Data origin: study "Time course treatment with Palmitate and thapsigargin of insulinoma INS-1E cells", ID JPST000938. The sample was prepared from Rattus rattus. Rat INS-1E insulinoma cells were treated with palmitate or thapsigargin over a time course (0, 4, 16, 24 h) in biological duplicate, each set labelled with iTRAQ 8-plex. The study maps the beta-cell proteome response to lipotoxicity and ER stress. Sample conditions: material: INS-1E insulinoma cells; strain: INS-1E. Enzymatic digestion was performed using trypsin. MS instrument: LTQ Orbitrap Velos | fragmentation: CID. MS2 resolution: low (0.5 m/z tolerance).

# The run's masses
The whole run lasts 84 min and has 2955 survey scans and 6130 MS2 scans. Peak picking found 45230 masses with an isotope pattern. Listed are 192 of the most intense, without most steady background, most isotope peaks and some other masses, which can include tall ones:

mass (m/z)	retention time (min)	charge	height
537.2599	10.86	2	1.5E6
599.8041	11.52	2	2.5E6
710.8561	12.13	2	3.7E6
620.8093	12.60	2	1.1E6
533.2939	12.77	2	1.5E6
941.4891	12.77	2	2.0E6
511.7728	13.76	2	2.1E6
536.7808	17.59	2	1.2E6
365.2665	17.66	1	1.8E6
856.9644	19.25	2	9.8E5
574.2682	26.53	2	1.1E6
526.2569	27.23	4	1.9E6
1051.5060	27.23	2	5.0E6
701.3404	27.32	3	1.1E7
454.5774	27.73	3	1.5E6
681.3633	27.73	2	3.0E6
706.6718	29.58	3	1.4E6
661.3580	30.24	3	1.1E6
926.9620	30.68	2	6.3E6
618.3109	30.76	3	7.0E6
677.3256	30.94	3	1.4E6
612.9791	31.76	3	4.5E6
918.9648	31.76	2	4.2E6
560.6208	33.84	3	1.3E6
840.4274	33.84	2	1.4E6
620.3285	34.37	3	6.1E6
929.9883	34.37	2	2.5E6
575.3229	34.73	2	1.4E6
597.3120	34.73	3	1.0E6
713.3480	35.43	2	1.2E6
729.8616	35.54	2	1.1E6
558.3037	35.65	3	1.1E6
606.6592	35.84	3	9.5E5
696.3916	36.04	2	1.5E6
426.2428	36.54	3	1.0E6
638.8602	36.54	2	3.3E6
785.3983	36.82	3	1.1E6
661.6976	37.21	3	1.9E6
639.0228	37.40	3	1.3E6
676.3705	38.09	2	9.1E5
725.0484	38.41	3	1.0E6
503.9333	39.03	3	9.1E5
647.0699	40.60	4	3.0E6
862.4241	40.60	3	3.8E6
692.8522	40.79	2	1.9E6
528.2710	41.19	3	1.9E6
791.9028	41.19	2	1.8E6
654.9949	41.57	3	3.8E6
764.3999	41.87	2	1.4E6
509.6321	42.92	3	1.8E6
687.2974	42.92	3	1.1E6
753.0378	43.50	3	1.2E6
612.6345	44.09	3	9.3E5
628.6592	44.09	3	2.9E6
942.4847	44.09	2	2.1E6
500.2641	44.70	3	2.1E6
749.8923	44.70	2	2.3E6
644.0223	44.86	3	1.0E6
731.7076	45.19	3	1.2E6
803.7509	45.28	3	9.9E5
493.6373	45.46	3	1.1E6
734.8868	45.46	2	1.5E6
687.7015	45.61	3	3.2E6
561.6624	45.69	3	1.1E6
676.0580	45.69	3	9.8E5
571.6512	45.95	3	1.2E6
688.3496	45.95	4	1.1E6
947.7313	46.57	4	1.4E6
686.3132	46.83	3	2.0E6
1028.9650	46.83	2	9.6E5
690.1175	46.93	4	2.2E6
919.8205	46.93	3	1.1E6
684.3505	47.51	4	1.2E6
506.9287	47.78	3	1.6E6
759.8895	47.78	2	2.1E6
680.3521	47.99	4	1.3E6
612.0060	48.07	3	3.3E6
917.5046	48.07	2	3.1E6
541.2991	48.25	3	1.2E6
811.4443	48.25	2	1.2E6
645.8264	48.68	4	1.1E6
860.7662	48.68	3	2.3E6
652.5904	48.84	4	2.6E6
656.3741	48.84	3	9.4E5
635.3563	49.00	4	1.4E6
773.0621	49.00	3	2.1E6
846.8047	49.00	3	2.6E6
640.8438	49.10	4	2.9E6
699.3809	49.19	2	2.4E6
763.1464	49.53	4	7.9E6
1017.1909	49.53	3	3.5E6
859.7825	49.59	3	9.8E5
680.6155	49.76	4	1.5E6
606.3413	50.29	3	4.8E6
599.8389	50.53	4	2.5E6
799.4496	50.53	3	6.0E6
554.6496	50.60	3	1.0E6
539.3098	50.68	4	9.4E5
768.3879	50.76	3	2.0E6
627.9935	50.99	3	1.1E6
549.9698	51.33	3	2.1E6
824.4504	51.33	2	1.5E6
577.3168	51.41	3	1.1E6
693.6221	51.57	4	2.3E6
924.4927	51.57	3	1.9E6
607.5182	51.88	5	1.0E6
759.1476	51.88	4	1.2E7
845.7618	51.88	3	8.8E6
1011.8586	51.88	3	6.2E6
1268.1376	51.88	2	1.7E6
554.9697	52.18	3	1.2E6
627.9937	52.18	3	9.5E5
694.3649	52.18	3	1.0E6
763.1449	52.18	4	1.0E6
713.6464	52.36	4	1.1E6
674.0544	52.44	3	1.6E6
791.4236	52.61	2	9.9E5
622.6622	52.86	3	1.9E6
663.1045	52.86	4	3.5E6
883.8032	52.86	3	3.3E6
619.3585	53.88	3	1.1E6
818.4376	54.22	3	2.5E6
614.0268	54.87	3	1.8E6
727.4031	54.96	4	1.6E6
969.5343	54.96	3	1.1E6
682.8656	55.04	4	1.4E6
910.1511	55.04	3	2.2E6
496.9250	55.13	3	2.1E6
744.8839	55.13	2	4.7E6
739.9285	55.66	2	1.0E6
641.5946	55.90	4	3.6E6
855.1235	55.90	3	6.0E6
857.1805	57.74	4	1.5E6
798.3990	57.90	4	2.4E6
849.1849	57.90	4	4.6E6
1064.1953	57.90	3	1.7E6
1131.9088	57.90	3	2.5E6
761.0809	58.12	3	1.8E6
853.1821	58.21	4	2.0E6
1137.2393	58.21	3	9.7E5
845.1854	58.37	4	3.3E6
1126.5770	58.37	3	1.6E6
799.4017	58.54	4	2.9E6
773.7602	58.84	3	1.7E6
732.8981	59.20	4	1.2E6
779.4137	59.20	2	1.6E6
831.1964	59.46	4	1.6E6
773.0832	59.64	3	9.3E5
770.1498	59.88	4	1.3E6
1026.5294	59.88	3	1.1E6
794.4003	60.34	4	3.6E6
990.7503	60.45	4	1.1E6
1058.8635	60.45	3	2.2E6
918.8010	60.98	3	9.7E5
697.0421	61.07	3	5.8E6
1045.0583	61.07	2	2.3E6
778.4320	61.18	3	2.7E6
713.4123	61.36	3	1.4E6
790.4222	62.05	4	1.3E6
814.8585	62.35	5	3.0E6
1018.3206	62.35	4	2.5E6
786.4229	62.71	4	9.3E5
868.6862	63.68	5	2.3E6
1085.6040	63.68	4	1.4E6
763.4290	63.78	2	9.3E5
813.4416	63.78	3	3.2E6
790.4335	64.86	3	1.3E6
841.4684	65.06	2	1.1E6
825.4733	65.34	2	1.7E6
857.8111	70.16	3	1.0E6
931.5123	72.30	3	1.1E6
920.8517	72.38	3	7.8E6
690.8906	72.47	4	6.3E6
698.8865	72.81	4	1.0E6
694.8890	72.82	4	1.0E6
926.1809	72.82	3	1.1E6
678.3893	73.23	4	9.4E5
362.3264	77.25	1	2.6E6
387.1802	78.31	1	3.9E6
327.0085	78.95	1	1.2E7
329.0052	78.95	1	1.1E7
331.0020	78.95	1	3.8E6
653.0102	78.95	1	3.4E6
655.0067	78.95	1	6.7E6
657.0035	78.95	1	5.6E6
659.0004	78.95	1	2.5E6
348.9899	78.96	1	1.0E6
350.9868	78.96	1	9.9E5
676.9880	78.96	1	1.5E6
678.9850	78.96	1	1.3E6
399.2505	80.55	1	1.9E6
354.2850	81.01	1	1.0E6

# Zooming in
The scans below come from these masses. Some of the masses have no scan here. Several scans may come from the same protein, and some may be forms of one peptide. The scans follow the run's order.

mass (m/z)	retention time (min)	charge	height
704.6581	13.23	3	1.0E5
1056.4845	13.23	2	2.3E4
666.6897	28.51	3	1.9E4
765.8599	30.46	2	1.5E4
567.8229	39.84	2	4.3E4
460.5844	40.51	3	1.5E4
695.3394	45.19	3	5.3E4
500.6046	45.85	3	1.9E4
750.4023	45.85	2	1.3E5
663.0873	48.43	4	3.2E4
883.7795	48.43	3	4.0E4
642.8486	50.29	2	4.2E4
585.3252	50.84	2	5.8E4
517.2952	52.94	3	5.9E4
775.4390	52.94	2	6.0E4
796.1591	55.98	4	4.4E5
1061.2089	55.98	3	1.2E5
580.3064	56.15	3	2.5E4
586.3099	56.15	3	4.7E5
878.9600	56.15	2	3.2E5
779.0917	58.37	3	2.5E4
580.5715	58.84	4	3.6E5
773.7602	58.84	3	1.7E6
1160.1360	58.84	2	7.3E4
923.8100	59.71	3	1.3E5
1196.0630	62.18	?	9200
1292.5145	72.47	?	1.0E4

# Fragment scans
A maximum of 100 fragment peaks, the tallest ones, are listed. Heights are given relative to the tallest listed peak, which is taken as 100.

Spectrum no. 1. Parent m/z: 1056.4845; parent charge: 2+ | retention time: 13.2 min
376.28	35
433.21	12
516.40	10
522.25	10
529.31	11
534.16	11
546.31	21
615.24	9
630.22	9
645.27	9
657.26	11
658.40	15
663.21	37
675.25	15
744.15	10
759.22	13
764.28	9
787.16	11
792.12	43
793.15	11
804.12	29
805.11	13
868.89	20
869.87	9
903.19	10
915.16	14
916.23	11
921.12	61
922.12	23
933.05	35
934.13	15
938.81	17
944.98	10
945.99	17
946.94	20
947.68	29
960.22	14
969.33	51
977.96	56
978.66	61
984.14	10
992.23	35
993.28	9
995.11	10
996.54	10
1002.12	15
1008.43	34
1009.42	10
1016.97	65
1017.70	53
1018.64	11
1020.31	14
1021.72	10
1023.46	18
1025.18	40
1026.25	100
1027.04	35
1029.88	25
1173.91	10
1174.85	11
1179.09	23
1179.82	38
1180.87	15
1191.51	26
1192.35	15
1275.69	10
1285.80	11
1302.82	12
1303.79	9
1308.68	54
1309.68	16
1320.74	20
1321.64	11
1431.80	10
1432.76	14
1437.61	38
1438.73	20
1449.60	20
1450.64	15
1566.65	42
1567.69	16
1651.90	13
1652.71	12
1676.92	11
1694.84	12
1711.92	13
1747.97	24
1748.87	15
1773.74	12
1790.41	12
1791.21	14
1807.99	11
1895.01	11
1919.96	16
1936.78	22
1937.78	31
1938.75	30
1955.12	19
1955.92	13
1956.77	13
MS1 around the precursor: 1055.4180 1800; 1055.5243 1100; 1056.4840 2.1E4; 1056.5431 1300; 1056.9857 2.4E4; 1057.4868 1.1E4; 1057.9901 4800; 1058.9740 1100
Fragment matches: b1 (376.28), b2 (433.21), b3-18 (516.40), y4-17 (529.31), b3 (534.16), y4 (546.31), b4-18 (645.27), y5-18 (657.26), b4 (663.21), y5 (675.25), a5 (764.28), b5 (792.12), b5+i (793.15), y6 (804.12), y6+i (805.11), y14^2 (868.89), b6 (921.12), b6+i (922.12), b14^2 (969.33), y9 (1191.51), y9+i (1192.35), b9 (1308.68), b9+i (1309.68), y10 (1320.74), y10+i (1321.64), b10 (1437.61), b10+i (1438.73), y11 (1449.60), y11+i (1450.64), b11 (1566.65), b11+i (1567.69), b12 (1694.84), b14 (1937.78), b14+i (1938.75)
ID: (+304.21)-AGTEEEEEEEEQSRR (prob. 99%)

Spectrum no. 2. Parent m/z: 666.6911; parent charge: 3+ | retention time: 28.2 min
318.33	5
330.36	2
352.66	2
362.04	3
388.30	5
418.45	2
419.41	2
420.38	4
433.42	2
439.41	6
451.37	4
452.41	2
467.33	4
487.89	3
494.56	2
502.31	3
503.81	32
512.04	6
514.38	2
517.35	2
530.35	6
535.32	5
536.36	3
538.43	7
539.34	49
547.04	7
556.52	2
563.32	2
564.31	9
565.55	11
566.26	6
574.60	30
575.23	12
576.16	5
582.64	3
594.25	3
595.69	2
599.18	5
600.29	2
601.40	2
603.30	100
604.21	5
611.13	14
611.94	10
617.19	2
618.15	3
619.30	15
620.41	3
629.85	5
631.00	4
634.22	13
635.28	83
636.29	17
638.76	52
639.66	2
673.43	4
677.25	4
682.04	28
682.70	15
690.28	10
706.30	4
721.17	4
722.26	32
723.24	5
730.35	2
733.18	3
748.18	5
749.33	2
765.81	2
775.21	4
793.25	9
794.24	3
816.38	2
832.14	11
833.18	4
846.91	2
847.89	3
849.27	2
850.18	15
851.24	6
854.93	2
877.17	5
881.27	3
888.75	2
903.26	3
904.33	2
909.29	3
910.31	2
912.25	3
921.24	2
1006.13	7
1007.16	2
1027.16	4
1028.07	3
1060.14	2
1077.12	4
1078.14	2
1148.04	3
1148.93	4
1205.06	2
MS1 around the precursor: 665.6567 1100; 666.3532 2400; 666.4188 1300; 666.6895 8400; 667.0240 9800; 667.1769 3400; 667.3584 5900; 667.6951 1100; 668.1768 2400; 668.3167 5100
Fragment matches: b1 (362.04), b7^2 (503.81), b8^2 (539.34), b9-18^2 (565.55), b9^2 (574.60), b10^2 (603.30), y3 (635.28), y3+i (636.29), b11^2 (638.76), b4 (677.25), b12^2 (682.04), y4 (722.26), y4+i (723.24), b5 (748.18), b5+i (749.33), y5 (793.25), y5+i (794.24), y6 (850.18), y6+i (851.24), b6 (877.17), y7 (921.24)
ID: (+304.21)-GDVTAEEAAGASP(+15.99)AK(+304.21) (prob. 65%) / none of these (prob. 35%)

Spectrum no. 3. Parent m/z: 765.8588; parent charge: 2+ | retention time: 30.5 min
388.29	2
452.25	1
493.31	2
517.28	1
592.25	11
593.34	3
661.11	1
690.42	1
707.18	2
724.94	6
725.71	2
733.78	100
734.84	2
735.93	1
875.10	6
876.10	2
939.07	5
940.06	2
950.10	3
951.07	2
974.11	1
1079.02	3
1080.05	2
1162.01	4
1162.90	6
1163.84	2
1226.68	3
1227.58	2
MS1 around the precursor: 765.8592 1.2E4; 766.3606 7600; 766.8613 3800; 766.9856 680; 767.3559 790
Fragment matches: y4 (493.31), y5 (592.25), y5+i (593.34), y6 (707.18), b5 (939.07), b5+i (940.06), y8 (950.10), y8+i (951.07)
ID: (+304.21)-M(+15.99)ENEDVFGNR (prob. 90%)

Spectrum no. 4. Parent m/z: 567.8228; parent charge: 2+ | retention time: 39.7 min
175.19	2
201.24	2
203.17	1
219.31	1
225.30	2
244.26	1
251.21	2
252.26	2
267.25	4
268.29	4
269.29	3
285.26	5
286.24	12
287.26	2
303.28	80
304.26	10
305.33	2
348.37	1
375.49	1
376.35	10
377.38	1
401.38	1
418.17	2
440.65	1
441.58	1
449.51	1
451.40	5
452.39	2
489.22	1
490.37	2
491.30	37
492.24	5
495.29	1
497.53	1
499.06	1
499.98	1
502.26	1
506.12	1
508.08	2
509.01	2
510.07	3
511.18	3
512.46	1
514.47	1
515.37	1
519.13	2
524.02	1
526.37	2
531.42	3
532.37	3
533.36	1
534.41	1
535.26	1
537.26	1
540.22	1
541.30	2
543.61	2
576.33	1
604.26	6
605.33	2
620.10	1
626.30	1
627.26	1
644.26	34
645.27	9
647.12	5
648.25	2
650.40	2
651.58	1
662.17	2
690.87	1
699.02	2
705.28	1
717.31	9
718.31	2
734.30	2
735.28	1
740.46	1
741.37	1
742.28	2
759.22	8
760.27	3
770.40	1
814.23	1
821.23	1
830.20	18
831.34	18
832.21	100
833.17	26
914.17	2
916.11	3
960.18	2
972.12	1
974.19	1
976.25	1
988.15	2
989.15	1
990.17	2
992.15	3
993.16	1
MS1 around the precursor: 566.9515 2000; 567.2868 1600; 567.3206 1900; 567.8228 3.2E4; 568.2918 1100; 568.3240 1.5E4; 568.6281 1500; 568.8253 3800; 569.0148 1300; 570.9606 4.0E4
Fragment matches: y2-17 (286.24), y2 (303.28), b1 (376.35), b1+i (377.38), b2 (491.30), b2+i (492.24), b3 (604.26), b3+i (605.33), y5 (644.26), y5+i (645.27), b4 (717.31), b4+i (718.31), y6 (759.22), y6+i (760.27), b5 (832.21), b5+i (833.17)
ID: (+304.21)-ADLLDQR (prob. 99%)

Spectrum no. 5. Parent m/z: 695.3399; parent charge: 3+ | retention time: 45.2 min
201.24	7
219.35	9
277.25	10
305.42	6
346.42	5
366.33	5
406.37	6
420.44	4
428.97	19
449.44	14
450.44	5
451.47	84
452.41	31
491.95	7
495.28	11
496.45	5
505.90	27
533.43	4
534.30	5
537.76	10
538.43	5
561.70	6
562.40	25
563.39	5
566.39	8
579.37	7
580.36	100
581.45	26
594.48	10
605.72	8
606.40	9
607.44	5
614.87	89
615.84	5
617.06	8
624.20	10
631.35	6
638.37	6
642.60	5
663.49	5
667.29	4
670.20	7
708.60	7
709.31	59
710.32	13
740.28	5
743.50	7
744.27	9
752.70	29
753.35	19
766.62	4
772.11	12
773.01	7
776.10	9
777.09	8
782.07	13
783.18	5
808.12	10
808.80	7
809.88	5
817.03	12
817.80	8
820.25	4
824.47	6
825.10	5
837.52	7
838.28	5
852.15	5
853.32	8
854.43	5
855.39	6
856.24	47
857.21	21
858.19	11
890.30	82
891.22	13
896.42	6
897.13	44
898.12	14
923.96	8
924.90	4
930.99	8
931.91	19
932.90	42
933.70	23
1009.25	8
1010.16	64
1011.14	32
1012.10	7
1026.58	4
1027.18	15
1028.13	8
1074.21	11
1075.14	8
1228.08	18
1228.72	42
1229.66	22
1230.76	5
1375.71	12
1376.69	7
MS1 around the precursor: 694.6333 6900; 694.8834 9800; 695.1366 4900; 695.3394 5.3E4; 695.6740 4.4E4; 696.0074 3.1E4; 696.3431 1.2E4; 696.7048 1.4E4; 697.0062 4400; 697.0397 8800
Fragment matches: y4^2 (428.97), b5^2 (449.44), y1 (451.47), y1+i (452.41), b6^2 (505.90), y5^2 (537.76), b2 (566.39), y2 (580.36), y2+i (581.45), y6^2 (594.48), b7-18^2 (605.72), b7^2 (614.87), a3 (667.29), y3 (709.31), y3+i (710.32), b9^2 (752.70), y10^2 (817.03), y4 (856.24), y4+i (857.21), b5 (897.13), b5+i (898.12), b6 (1010.16), b6+i (1011.14), y5 (1074.21), y5+i (1075.14), b8 (1375.71), b8+i (1376.69)
ID: (+304.21)-M(+15.99)NESDIW(+31.99)FEEK(+304.21) (prob. 90%)

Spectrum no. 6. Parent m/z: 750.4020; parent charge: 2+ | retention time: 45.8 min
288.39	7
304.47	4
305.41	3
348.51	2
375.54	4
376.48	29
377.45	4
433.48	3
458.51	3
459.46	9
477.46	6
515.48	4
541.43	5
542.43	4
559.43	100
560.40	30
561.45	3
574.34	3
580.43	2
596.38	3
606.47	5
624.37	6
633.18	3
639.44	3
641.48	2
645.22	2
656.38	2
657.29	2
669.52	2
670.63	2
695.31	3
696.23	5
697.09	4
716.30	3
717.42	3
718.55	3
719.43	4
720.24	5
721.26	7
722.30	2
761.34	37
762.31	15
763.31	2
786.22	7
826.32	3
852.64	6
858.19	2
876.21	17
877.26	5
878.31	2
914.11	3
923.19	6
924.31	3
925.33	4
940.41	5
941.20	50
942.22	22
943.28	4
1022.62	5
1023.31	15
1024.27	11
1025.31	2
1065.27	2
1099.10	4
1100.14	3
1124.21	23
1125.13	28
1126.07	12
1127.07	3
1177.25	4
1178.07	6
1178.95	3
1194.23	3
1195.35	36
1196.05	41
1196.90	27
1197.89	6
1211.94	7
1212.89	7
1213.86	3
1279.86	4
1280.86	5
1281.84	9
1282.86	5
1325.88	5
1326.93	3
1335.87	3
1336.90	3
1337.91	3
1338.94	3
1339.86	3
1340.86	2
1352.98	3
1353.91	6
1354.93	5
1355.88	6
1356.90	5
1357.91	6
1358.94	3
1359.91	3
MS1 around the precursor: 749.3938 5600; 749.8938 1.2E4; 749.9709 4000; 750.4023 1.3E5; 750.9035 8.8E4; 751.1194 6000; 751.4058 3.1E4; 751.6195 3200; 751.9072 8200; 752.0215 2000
Fragment matches: b1 (376.48), b1+i (377.45), b2-18 (459.46), y5 (559.43), y5+i (560.40), a3 (596.38), b3 (624.37), y6-18 (656.38), y6-17 (657.29), b4-18 (721.26), b4-18+i (722.30), y7 (761.34), y7+i (762.31), b5 (826.32), y8 (876.21), y8+i (877.26), b6 (941.20), b6+i (942.22), y9 (1023.31), y9+i (1024.27), y10 (1124.21)
ID: (+304.21)-ATFDSDTGLLR (prob. 99%)

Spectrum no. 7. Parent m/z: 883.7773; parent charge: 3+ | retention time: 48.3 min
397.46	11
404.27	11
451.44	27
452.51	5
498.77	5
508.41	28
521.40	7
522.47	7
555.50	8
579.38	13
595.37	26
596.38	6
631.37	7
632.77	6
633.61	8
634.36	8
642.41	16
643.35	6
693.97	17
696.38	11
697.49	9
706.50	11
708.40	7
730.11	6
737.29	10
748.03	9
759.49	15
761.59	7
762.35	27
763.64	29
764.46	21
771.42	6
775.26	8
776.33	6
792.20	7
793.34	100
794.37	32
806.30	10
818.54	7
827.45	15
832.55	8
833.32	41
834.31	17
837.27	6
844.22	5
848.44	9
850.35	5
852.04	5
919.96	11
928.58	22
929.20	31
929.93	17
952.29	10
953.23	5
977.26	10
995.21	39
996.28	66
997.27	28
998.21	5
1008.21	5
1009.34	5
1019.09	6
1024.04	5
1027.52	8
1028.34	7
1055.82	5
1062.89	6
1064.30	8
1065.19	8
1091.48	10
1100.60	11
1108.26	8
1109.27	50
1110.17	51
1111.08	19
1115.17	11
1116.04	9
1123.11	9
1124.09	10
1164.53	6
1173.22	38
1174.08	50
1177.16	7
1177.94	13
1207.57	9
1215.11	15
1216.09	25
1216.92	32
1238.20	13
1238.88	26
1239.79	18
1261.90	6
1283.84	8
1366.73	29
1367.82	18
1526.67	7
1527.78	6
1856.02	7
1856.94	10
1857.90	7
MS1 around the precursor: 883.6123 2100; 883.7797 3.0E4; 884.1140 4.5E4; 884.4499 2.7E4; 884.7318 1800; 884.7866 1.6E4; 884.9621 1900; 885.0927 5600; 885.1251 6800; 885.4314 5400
Fragment matches: y5^2 (397.46), y1 (451.44), y1+i (452.51), y2 (508.41), b2 (521.40), y3 (595.37), y3+i (596.38), b3 (634.36), y9^2 (642.41), y4 (696.38), y10^2 (706.50), b4 (762.35), b10^2 (763.64), y5 (793.34), y5+i (794.37), y12^2 (827.45), b5 (833.32), b5+i (834.31), b13-18^2 (919.96), b13^2 (929.20), b14^2 or y7-18 (977.26), y7 (995.21), b6 (996.28), b6+i (997.27), b15-18^2 (1019.09), y16^2 (1065.19), b7 (1109.27), b9 (1366.73), b9+i (1367.82), b10 (1526.67), b10+i (1527.78), b13 (1856.94), b13+i (1857.90)
ID: (+304.21)-SELQAYIEQC(+57.02)QDSPTSGK(+304.21) (prob. 99%)

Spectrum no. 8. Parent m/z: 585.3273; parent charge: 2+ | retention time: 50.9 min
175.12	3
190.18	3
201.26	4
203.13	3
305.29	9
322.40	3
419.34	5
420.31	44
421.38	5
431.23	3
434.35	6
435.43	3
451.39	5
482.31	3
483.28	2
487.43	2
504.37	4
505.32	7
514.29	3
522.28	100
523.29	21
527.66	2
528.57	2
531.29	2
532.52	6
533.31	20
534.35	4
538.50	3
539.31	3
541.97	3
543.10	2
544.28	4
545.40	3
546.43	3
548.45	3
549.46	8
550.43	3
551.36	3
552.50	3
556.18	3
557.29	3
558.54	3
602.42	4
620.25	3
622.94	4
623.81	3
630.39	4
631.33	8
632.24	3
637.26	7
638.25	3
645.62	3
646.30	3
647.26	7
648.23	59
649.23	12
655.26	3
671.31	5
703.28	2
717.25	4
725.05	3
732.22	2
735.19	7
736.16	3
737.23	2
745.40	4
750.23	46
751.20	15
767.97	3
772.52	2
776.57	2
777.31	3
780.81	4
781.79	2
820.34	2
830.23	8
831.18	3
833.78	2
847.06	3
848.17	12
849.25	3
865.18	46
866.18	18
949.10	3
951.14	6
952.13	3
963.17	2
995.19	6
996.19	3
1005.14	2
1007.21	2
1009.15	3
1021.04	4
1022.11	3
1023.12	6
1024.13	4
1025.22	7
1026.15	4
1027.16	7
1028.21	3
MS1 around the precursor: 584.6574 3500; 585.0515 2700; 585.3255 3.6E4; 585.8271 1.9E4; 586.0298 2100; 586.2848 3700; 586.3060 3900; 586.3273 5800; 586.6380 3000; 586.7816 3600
Fragment matches: y1 (175.12), b1 (420.31), b1+i (421.38), y4 (522.28), y4+i (523.29), b2 (533.31), b2+i (534.35), y5 (637.26), y5+i (638.25), b3 (648.23), b3+i (649.23), b4-18 (717.25), b4 (735.19), b4+i (736.16), y6 (750.23), y6+i (751.20), b5 (848.17), b5+i (849.25)
ID: (+304.21)-DLDSIFR (prob. 99%)

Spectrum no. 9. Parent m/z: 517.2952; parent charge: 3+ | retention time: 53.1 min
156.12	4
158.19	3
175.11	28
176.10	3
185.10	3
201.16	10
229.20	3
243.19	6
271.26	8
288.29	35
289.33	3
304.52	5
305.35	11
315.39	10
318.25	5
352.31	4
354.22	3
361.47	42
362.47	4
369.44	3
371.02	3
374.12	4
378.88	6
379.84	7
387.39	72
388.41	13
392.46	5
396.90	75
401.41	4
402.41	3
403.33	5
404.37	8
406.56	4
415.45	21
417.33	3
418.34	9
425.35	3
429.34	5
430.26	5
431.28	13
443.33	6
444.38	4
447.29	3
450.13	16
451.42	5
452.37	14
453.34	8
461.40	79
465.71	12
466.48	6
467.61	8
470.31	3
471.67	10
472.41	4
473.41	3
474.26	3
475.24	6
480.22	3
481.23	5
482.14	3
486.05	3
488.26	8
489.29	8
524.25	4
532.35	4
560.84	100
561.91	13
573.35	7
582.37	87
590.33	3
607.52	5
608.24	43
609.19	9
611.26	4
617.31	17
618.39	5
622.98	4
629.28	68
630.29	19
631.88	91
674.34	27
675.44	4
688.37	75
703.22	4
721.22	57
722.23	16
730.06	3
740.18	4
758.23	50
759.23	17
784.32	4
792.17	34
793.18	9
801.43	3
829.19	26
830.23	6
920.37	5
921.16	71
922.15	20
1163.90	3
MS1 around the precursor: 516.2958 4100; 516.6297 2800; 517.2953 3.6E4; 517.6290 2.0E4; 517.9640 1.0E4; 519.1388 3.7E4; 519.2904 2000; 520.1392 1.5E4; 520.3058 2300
Fragment matches: y1 (175.11), y2 (288.29), y5^2 (315.39), y6^2 (379.84), y3 or b5-18^2 (387.39), b5^2 (396.90), y7^2 (415.45), b6-18^2 (452.37), b6^2 (461.40), y8^2 (471.67), b8^2 (582.37), b3 (608.24), b3+i (609.19), y5 (629.28), y5+i (630.29), b9^2 (631.88), b10^2 (688.37), b4-18 (703.22), b4 (721.22), b4+i (722.23), y6 (758.23), y6+i (759.23), b5 (792.17), b5+i (793.18), y7 (829.19), y7+i (830.23), b6 (921.16), b6+i (922.15)
ID: (+304.21)-STDLAELEVLR (prob. 99%)

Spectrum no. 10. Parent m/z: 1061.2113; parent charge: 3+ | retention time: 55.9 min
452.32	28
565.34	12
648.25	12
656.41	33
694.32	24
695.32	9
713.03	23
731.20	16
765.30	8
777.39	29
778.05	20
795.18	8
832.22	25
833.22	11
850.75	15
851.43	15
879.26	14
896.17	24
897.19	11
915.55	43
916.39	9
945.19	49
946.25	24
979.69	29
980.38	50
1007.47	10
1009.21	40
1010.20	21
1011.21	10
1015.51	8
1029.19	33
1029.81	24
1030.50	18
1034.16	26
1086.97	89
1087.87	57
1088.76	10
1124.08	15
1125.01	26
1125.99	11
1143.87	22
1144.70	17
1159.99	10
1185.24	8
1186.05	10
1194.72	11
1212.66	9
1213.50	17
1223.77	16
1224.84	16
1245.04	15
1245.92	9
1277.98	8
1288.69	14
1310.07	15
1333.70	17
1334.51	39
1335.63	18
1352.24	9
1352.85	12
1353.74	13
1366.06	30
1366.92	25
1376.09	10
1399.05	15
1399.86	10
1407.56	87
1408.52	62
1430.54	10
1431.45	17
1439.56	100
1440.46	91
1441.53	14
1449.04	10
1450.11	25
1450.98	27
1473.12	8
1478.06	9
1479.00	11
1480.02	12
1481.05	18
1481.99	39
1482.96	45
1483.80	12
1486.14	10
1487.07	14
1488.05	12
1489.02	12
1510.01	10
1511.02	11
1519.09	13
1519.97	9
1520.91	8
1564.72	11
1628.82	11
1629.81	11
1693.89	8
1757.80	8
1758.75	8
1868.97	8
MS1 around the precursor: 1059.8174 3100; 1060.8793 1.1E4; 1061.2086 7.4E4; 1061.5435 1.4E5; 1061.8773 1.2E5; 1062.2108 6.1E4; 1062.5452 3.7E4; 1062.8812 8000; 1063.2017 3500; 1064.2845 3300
Fragment matches: b1 (452.32), b2 (565.34), y5 (648.25), b6^2 (656.41), b3 (694.32), b3+i (695.32), b7^2 (713.03), b4 (765.30), y6-18 or b8^2 (777.39), y6 (795.18), b10^2 (915.55), b11^2 (980.38), y8 (1009.21), y8+i (1010.20), b12^2 (1029.81), b13^2 (1086.97), b14^2 (1143.87), b15-18^2 (1185.24), y10 (1223.77), y18^2 (1245.04), y20^2 (1366.06), b18^2 (1376.09), b19-18^2 (1431.45), y13 (1628.82), y13+i (1629.81), y14 (1757.80), y14+i (1758.75)
ID: (+304.21)-FLEANK(+304.21)IEFEEVDITM(+15.99)SEEQR (prob. 99%)

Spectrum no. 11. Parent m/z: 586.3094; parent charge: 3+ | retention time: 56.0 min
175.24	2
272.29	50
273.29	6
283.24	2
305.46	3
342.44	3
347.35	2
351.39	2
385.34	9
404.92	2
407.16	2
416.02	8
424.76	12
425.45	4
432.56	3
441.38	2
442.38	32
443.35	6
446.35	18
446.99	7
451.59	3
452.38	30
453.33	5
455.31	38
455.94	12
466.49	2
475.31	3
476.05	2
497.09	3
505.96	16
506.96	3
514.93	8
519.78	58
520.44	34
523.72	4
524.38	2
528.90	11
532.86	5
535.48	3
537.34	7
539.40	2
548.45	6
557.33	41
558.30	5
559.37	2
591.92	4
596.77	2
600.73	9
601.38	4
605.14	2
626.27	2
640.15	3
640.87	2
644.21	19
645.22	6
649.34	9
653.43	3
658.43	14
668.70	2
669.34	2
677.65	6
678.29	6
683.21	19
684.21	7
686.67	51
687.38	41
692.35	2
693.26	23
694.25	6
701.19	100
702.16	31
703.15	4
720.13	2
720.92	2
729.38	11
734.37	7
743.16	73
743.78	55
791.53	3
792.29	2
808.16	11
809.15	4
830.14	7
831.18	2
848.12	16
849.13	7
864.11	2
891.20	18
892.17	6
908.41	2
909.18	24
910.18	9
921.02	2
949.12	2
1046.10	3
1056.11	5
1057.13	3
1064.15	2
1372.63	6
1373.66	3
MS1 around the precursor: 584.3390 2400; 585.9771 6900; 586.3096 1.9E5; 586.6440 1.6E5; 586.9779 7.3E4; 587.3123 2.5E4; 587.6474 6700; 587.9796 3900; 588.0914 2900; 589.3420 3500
Fragment matches: y2 (272.29), y3 (385.34), y8^2 (424.76), y4 (442.38), y4+i (443.35), b1 (452.38), b1+i (453.33), b5^2 (455.31), y9^2 (475.31), b6-18^2 (519.78), b6^2 (528.90), y10^2 (532.86), a2 (537.34), y5 or b7^2 (557.33), b8^2 (600.73), y6 (644.21), y6+i (645.22), b9-18^2 (649.34), y12^2 (653.43), b9^2 (658.43), y7-18 (683.21), y7-18+i (684.21), b10^2 (686.67), b3 (693.26), b3+i (694.25), y7 (701.19), y7+i (702.16), b11^2 (743.16), b4 (808.16), b4+i (809.15), y8 (848.12), y8+i (849.13), b5-18 (891.20), b5-18+i (892.17), b5 (909.18), b5+i (910.18), b10 (1372.63), b10+i (1373.66)
ID: (+304.21)-FLQDTFGSDGLPR (prob. 99%)

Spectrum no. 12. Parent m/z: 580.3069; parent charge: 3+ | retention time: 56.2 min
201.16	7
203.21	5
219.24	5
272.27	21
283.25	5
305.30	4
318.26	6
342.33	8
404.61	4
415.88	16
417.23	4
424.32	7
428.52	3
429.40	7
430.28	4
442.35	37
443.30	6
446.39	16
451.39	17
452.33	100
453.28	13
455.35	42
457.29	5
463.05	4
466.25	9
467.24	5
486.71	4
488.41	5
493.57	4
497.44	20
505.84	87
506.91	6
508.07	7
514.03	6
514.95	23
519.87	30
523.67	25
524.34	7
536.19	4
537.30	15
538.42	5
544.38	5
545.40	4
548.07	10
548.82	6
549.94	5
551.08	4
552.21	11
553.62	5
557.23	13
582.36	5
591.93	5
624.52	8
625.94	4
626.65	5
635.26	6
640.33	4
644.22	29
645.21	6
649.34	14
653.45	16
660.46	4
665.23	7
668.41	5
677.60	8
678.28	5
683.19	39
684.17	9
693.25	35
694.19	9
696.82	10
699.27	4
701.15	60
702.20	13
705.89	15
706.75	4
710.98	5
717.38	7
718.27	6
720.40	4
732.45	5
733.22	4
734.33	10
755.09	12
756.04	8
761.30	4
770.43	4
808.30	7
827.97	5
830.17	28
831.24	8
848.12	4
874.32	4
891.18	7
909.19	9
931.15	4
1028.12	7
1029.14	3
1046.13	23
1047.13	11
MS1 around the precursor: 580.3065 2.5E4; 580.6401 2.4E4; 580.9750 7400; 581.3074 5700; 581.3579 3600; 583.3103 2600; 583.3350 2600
Against scan 11, the neutral mass is about 18.01 Da lighter. Recurring here: scan 11's b1, b3, b4, y2, y4 and y7. Shifted by that mass, divided by the ion's charge: that scan's b6^2 to 519.87, b9^2 to 649.34, b11^2 to 734.33, y9^2 to 466.25, y10^2 to 523.67.
Fragment matches: y2 (272.27), y4 (442.35), y4+i (443.30), b1 (452.33), b1+i (453.28), y9^2 (466.25), b6^2 (519.87), y10^2 (523.67), a2 (537.30), b7^2 (548.07), y5 (557.23), y6 or y12^2 (644.22), b9^2 (649.34), b3 (693.25), b3+i (694.19), y7 (701.15), y7+i (702.20), b11^2 (734.33), b4 (808.30)
ID: (+304.21)-FLQDT(-18.01)FGSDGLPR (prob. 60%) / (+304.21)-FLQDTFGS(-18.01)DGLPR (prob. 10%) / none of these (prob. 30%)
The fragments leave the site open.

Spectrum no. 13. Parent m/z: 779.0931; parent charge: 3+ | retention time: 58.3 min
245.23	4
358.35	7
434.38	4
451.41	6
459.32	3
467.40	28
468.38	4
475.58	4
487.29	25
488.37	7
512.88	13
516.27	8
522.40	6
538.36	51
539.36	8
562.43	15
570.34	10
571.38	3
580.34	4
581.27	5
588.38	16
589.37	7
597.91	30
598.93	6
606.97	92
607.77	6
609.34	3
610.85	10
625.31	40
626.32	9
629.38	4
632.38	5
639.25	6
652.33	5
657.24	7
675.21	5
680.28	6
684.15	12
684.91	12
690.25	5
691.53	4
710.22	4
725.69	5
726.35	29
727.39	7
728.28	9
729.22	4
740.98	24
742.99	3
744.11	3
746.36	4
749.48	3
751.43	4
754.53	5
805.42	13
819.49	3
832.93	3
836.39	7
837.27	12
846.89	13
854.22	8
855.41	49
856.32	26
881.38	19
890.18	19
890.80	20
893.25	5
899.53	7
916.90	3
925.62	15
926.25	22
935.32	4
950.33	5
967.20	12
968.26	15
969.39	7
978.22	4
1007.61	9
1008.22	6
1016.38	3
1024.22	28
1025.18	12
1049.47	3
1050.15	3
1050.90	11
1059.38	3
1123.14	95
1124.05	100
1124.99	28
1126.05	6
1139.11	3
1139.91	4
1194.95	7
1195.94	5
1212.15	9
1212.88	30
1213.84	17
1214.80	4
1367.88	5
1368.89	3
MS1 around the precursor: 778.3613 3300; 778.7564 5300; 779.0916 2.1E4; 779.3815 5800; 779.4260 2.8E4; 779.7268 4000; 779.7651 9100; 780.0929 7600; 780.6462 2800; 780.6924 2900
Fragment matches: -
ID: not identified

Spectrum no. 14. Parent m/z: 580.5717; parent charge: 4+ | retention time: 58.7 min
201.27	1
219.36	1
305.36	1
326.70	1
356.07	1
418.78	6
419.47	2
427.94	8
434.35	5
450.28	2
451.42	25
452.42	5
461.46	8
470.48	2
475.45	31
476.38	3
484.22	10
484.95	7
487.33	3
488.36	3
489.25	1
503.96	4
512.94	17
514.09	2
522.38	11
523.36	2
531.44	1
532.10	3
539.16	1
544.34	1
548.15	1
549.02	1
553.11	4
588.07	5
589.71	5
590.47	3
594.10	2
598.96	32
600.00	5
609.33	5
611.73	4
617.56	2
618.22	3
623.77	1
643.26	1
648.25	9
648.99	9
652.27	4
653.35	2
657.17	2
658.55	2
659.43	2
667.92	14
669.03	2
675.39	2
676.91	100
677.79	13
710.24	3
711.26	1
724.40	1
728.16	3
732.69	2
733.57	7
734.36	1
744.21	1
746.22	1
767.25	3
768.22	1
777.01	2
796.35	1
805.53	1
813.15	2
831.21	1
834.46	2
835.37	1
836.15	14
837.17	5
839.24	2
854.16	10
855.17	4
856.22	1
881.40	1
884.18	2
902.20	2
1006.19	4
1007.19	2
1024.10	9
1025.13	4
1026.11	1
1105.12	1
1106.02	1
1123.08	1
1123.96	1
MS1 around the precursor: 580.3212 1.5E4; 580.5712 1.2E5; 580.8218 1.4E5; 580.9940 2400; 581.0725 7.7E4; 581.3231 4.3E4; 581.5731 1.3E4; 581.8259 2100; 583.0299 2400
Fragment matches: y1 (451.42), y1+i (452.42), b6^2 (484.22), b7^2 (512.94), y2 (522.38), y2+i (523.36), y8^2 (598.96), y3 (609.33), y9^2 (648.25), b3 (652.27), b3+i (653.35), y10-18^2 (667.92), y10^2 (676.91), y11^2 (733.57), b4 (767.25), b4+i (768.22), y12^2 (777.01), y13^2 (834.46), b5 (854.16), b5+i (855.17)
ID: (+304.21)-EFADSLGVPFLETSAK(+304.21) (prob. 99%)

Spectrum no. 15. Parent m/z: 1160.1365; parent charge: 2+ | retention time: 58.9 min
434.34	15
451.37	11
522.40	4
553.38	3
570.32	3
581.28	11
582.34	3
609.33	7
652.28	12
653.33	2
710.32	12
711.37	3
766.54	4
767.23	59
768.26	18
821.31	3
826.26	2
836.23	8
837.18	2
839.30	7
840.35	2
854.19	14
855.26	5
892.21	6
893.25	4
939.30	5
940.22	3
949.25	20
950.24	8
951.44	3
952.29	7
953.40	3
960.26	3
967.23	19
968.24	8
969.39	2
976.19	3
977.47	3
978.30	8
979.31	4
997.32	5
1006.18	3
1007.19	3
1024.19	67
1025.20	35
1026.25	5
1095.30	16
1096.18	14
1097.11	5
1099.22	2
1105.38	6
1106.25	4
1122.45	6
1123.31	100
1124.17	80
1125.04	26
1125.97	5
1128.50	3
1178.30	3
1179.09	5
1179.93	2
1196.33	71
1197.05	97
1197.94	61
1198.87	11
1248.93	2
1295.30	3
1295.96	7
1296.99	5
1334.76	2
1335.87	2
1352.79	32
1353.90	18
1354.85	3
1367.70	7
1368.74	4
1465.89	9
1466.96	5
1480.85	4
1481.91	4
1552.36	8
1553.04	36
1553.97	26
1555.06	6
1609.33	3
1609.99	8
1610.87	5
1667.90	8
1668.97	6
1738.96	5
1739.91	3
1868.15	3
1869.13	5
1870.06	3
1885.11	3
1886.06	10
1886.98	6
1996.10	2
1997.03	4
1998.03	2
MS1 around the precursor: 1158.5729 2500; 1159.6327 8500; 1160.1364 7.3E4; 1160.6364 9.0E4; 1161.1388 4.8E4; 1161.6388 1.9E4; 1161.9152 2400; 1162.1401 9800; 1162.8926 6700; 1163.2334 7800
The same neutral mass as scan 14, at another charge and at about the same time. The peaks in common include that scan's b3, b4, b5, y1, y2 and y3.
Fragment matches: b1 or y1-17 (434.34), y1 (451.37), y2 (522.40), a2 (553.38), b2 (581.28), b2+i (582.34), y3 (609.33), b3 (652.28), b3+i (653.33), y4 (710.32), y4+i (711.37), b4 (767.23), b4+i (768.26), y5-18 (821.31), a5 (826.26), b5-18 (836.23), b5-18+i (837.18), y5 (839.30), y5+i (840.35), b5 (854.19), b5+i (855.26), a6 (939.30), b6-18 (949.25), b6-18+i (950.24), y6 (952.29), y6+i (953.40), b6 (967.23), b6+i (968.24), b7 (1024.19), b7+i (1025.20), b8-18 (1105.38), b8-18+i (1106.25), b8 (1123.31), b8+i (1124.17), y8 (1196.33), y10-18 (1334.76), y10 (1352.79), y10+i (1353.90), b10 (1367.70), b10+i (1368.74), y11 (1465.89), y11+i (1466.96), b11 (1480.85), b11+i (1481.91), y12 (1553.04), y12+i (1553.97), y13 (1667.90), y13+i (1668.97), y14 (1738.96), y14+i (1739.91), y15 (1886.06), y15+i (1886.98)
ID: (+304.21)-EFADSLGVPFLETSAK(+304.21) (prob. 99%)

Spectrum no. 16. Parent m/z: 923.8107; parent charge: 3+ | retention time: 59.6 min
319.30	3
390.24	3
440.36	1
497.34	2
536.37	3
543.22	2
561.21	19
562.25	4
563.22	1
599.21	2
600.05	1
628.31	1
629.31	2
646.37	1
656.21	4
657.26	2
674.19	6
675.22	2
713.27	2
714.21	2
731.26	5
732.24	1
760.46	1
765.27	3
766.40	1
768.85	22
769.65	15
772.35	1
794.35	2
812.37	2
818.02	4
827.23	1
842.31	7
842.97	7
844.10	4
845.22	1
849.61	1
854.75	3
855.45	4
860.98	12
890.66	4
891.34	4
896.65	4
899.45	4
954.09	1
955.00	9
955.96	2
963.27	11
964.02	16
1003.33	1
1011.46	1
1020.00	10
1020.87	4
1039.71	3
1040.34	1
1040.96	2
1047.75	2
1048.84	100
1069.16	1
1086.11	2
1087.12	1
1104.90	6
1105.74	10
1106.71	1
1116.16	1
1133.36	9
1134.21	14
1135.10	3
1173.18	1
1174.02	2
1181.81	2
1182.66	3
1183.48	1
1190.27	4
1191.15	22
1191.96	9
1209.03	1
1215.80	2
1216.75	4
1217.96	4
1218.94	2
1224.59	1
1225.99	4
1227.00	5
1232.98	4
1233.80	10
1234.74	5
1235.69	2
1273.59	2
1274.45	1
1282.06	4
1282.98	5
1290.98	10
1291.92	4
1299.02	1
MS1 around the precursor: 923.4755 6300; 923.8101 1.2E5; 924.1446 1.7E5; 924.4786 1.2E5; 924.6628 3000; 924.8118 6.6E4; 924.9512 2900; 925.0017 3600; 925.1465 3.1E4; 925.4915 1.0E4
Fragment matches: b3 (390.24), y4 (536.37), b5 (561.21), b5+i (562.25), b6 (674.19), b6+i (675.22), b7-17 (714.21), b7 (731.26), b7+i (732.24), y6 (765.27), y6+i (766.40), y10^2 (768.85), y20^3 (860.98), y12^2 (899.45), y13-17^2 or y13-18^2 (955.00), y13^2 (964.02), y14^2 (1020.00), y15^2 (1048.84), y17^2 (1133.36), y20^2 (1290.98)
ID: (+42.01)-M(+15.99)EANGLGLQNFPELK(+304.21)NDTFLR (prob. 99%)

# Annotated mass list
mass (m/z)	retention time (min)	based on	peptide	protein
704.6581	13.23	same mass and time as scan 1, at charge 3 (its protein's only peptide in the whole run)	(+304.21)-AGTEEEEEEEEQSRR	Psmg1 (rests on one peptide)
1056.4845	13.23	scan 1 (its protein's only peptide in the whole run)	(+304.21)-AGTEEEEEEEEQSRR	Psmg1 (rests on one peptide)
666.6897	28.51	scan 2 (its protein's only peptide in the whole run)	(+304.21)-GDVTAEEAAGASP(+15.99)AK(+304.21) (uncertain)	Marcksl1, if the peptide is right (rests on one peptide)
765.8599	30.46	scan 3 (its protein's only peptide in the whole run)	(+304.21)-M(+15.99)ENEDVFGNR	Marf1 (rests on one peptide)
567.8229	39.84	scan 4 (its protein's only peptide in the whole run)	(+304.21)-ADLLDQR	Rab27b (rests on one peptide)
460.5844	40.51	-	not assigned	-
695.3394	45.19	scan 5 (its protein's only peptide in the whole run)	(+304.21)-M(+15.99)NESDIW(+31.99)FEEK(+304.21)	Snx1 (rests on one peptide)
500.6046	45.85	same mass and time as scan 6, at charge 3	(+304.21)-ATFDSDTGLLR	Man2b1
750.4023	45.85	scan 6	(+304.21)-ATFDSDTGLLR	Man2b1
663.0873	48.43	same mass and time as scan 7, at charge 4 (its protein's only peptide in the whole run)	(+304.21)-SELQAYIEQC(+57.02)QDSPTSGK(+304.21)	Mcoln1 (rests on one peptide)
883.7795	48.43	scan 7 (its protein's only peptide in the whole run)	(+304.21)-SELQAYIEQC(+57.02)QDSPTSGK(+304.21)	Mcoln1 (rests on one peptide)
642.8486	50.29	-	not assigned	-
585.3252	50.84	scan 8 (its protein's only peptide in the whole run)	(+304.21)-DLDSIFR	Kxd1 (rests on one peptide)
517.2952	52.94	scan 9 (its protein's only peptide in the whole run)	(+304.21)-STDLAELEVLR	Timeless (rests on one peptide)
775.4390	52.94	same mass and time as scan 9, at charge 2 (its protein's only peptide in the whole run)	(+304.21)-STDLAELEVLR	Timeless (rests on one peptide)
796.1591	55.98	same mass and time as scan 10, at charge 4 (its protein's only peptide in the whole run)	(+304.21)-FLEANK(+304.21)IEFEEVDITM(+15.99)SEEQR	Sh3bgrl2 (rests on one peptide)
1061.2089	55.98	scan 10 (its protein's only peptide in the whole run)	(+304.21)-FLEANK(+304.21)IEFEEVDITM(+15.99)SEEQR	Sh3bgrl2 (rests on one peptide)
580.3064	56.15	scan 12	(+304.21)-FLQDT(-18.01)FGSDGLPR (uncertain)	Man2b1, if the peptide is right
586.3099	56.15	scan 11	(+304.21)-FLQDTFGSDGLPR	Man2b1
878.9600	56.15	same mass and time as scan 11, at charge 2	(+304.21)-FLQDTFGSDGLPR	Man2b1
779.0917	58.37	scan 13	not assigned	-
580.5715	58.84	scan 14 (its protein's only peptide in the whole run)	(+304.21)-EFADSLGVPFLETSAK(+304.21)	Rab1b (rests on one peptide)
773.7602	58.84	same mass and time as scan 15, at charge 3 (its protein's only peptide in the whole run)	(+304.21)-EFADSLGVPFLETSAK(+304.21)	Rab1b (rests on one peptide)
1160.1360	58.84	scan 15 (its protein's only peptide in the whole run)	(+304.21)-EFADSLGVPFLETSAK(+304.21)	Rab1b (rests on one peptide)
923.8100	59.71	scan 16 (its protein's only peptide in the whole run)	(+42.01)-M(+15.99)EANGLGLQNFPELK(+304.21)NDTFLR	Urod (rests on one peptide)
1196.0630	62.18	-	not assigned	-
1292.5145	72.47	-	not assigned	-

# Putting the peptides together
- Scans 6 and 11: 2 peptides of Alpha-mannosidase (Man2b1, F7FG85, Rattus norvegicus). These scans cover residues 189-201 and 625-635 of its 1020 residues. Scan 12 may belong here too.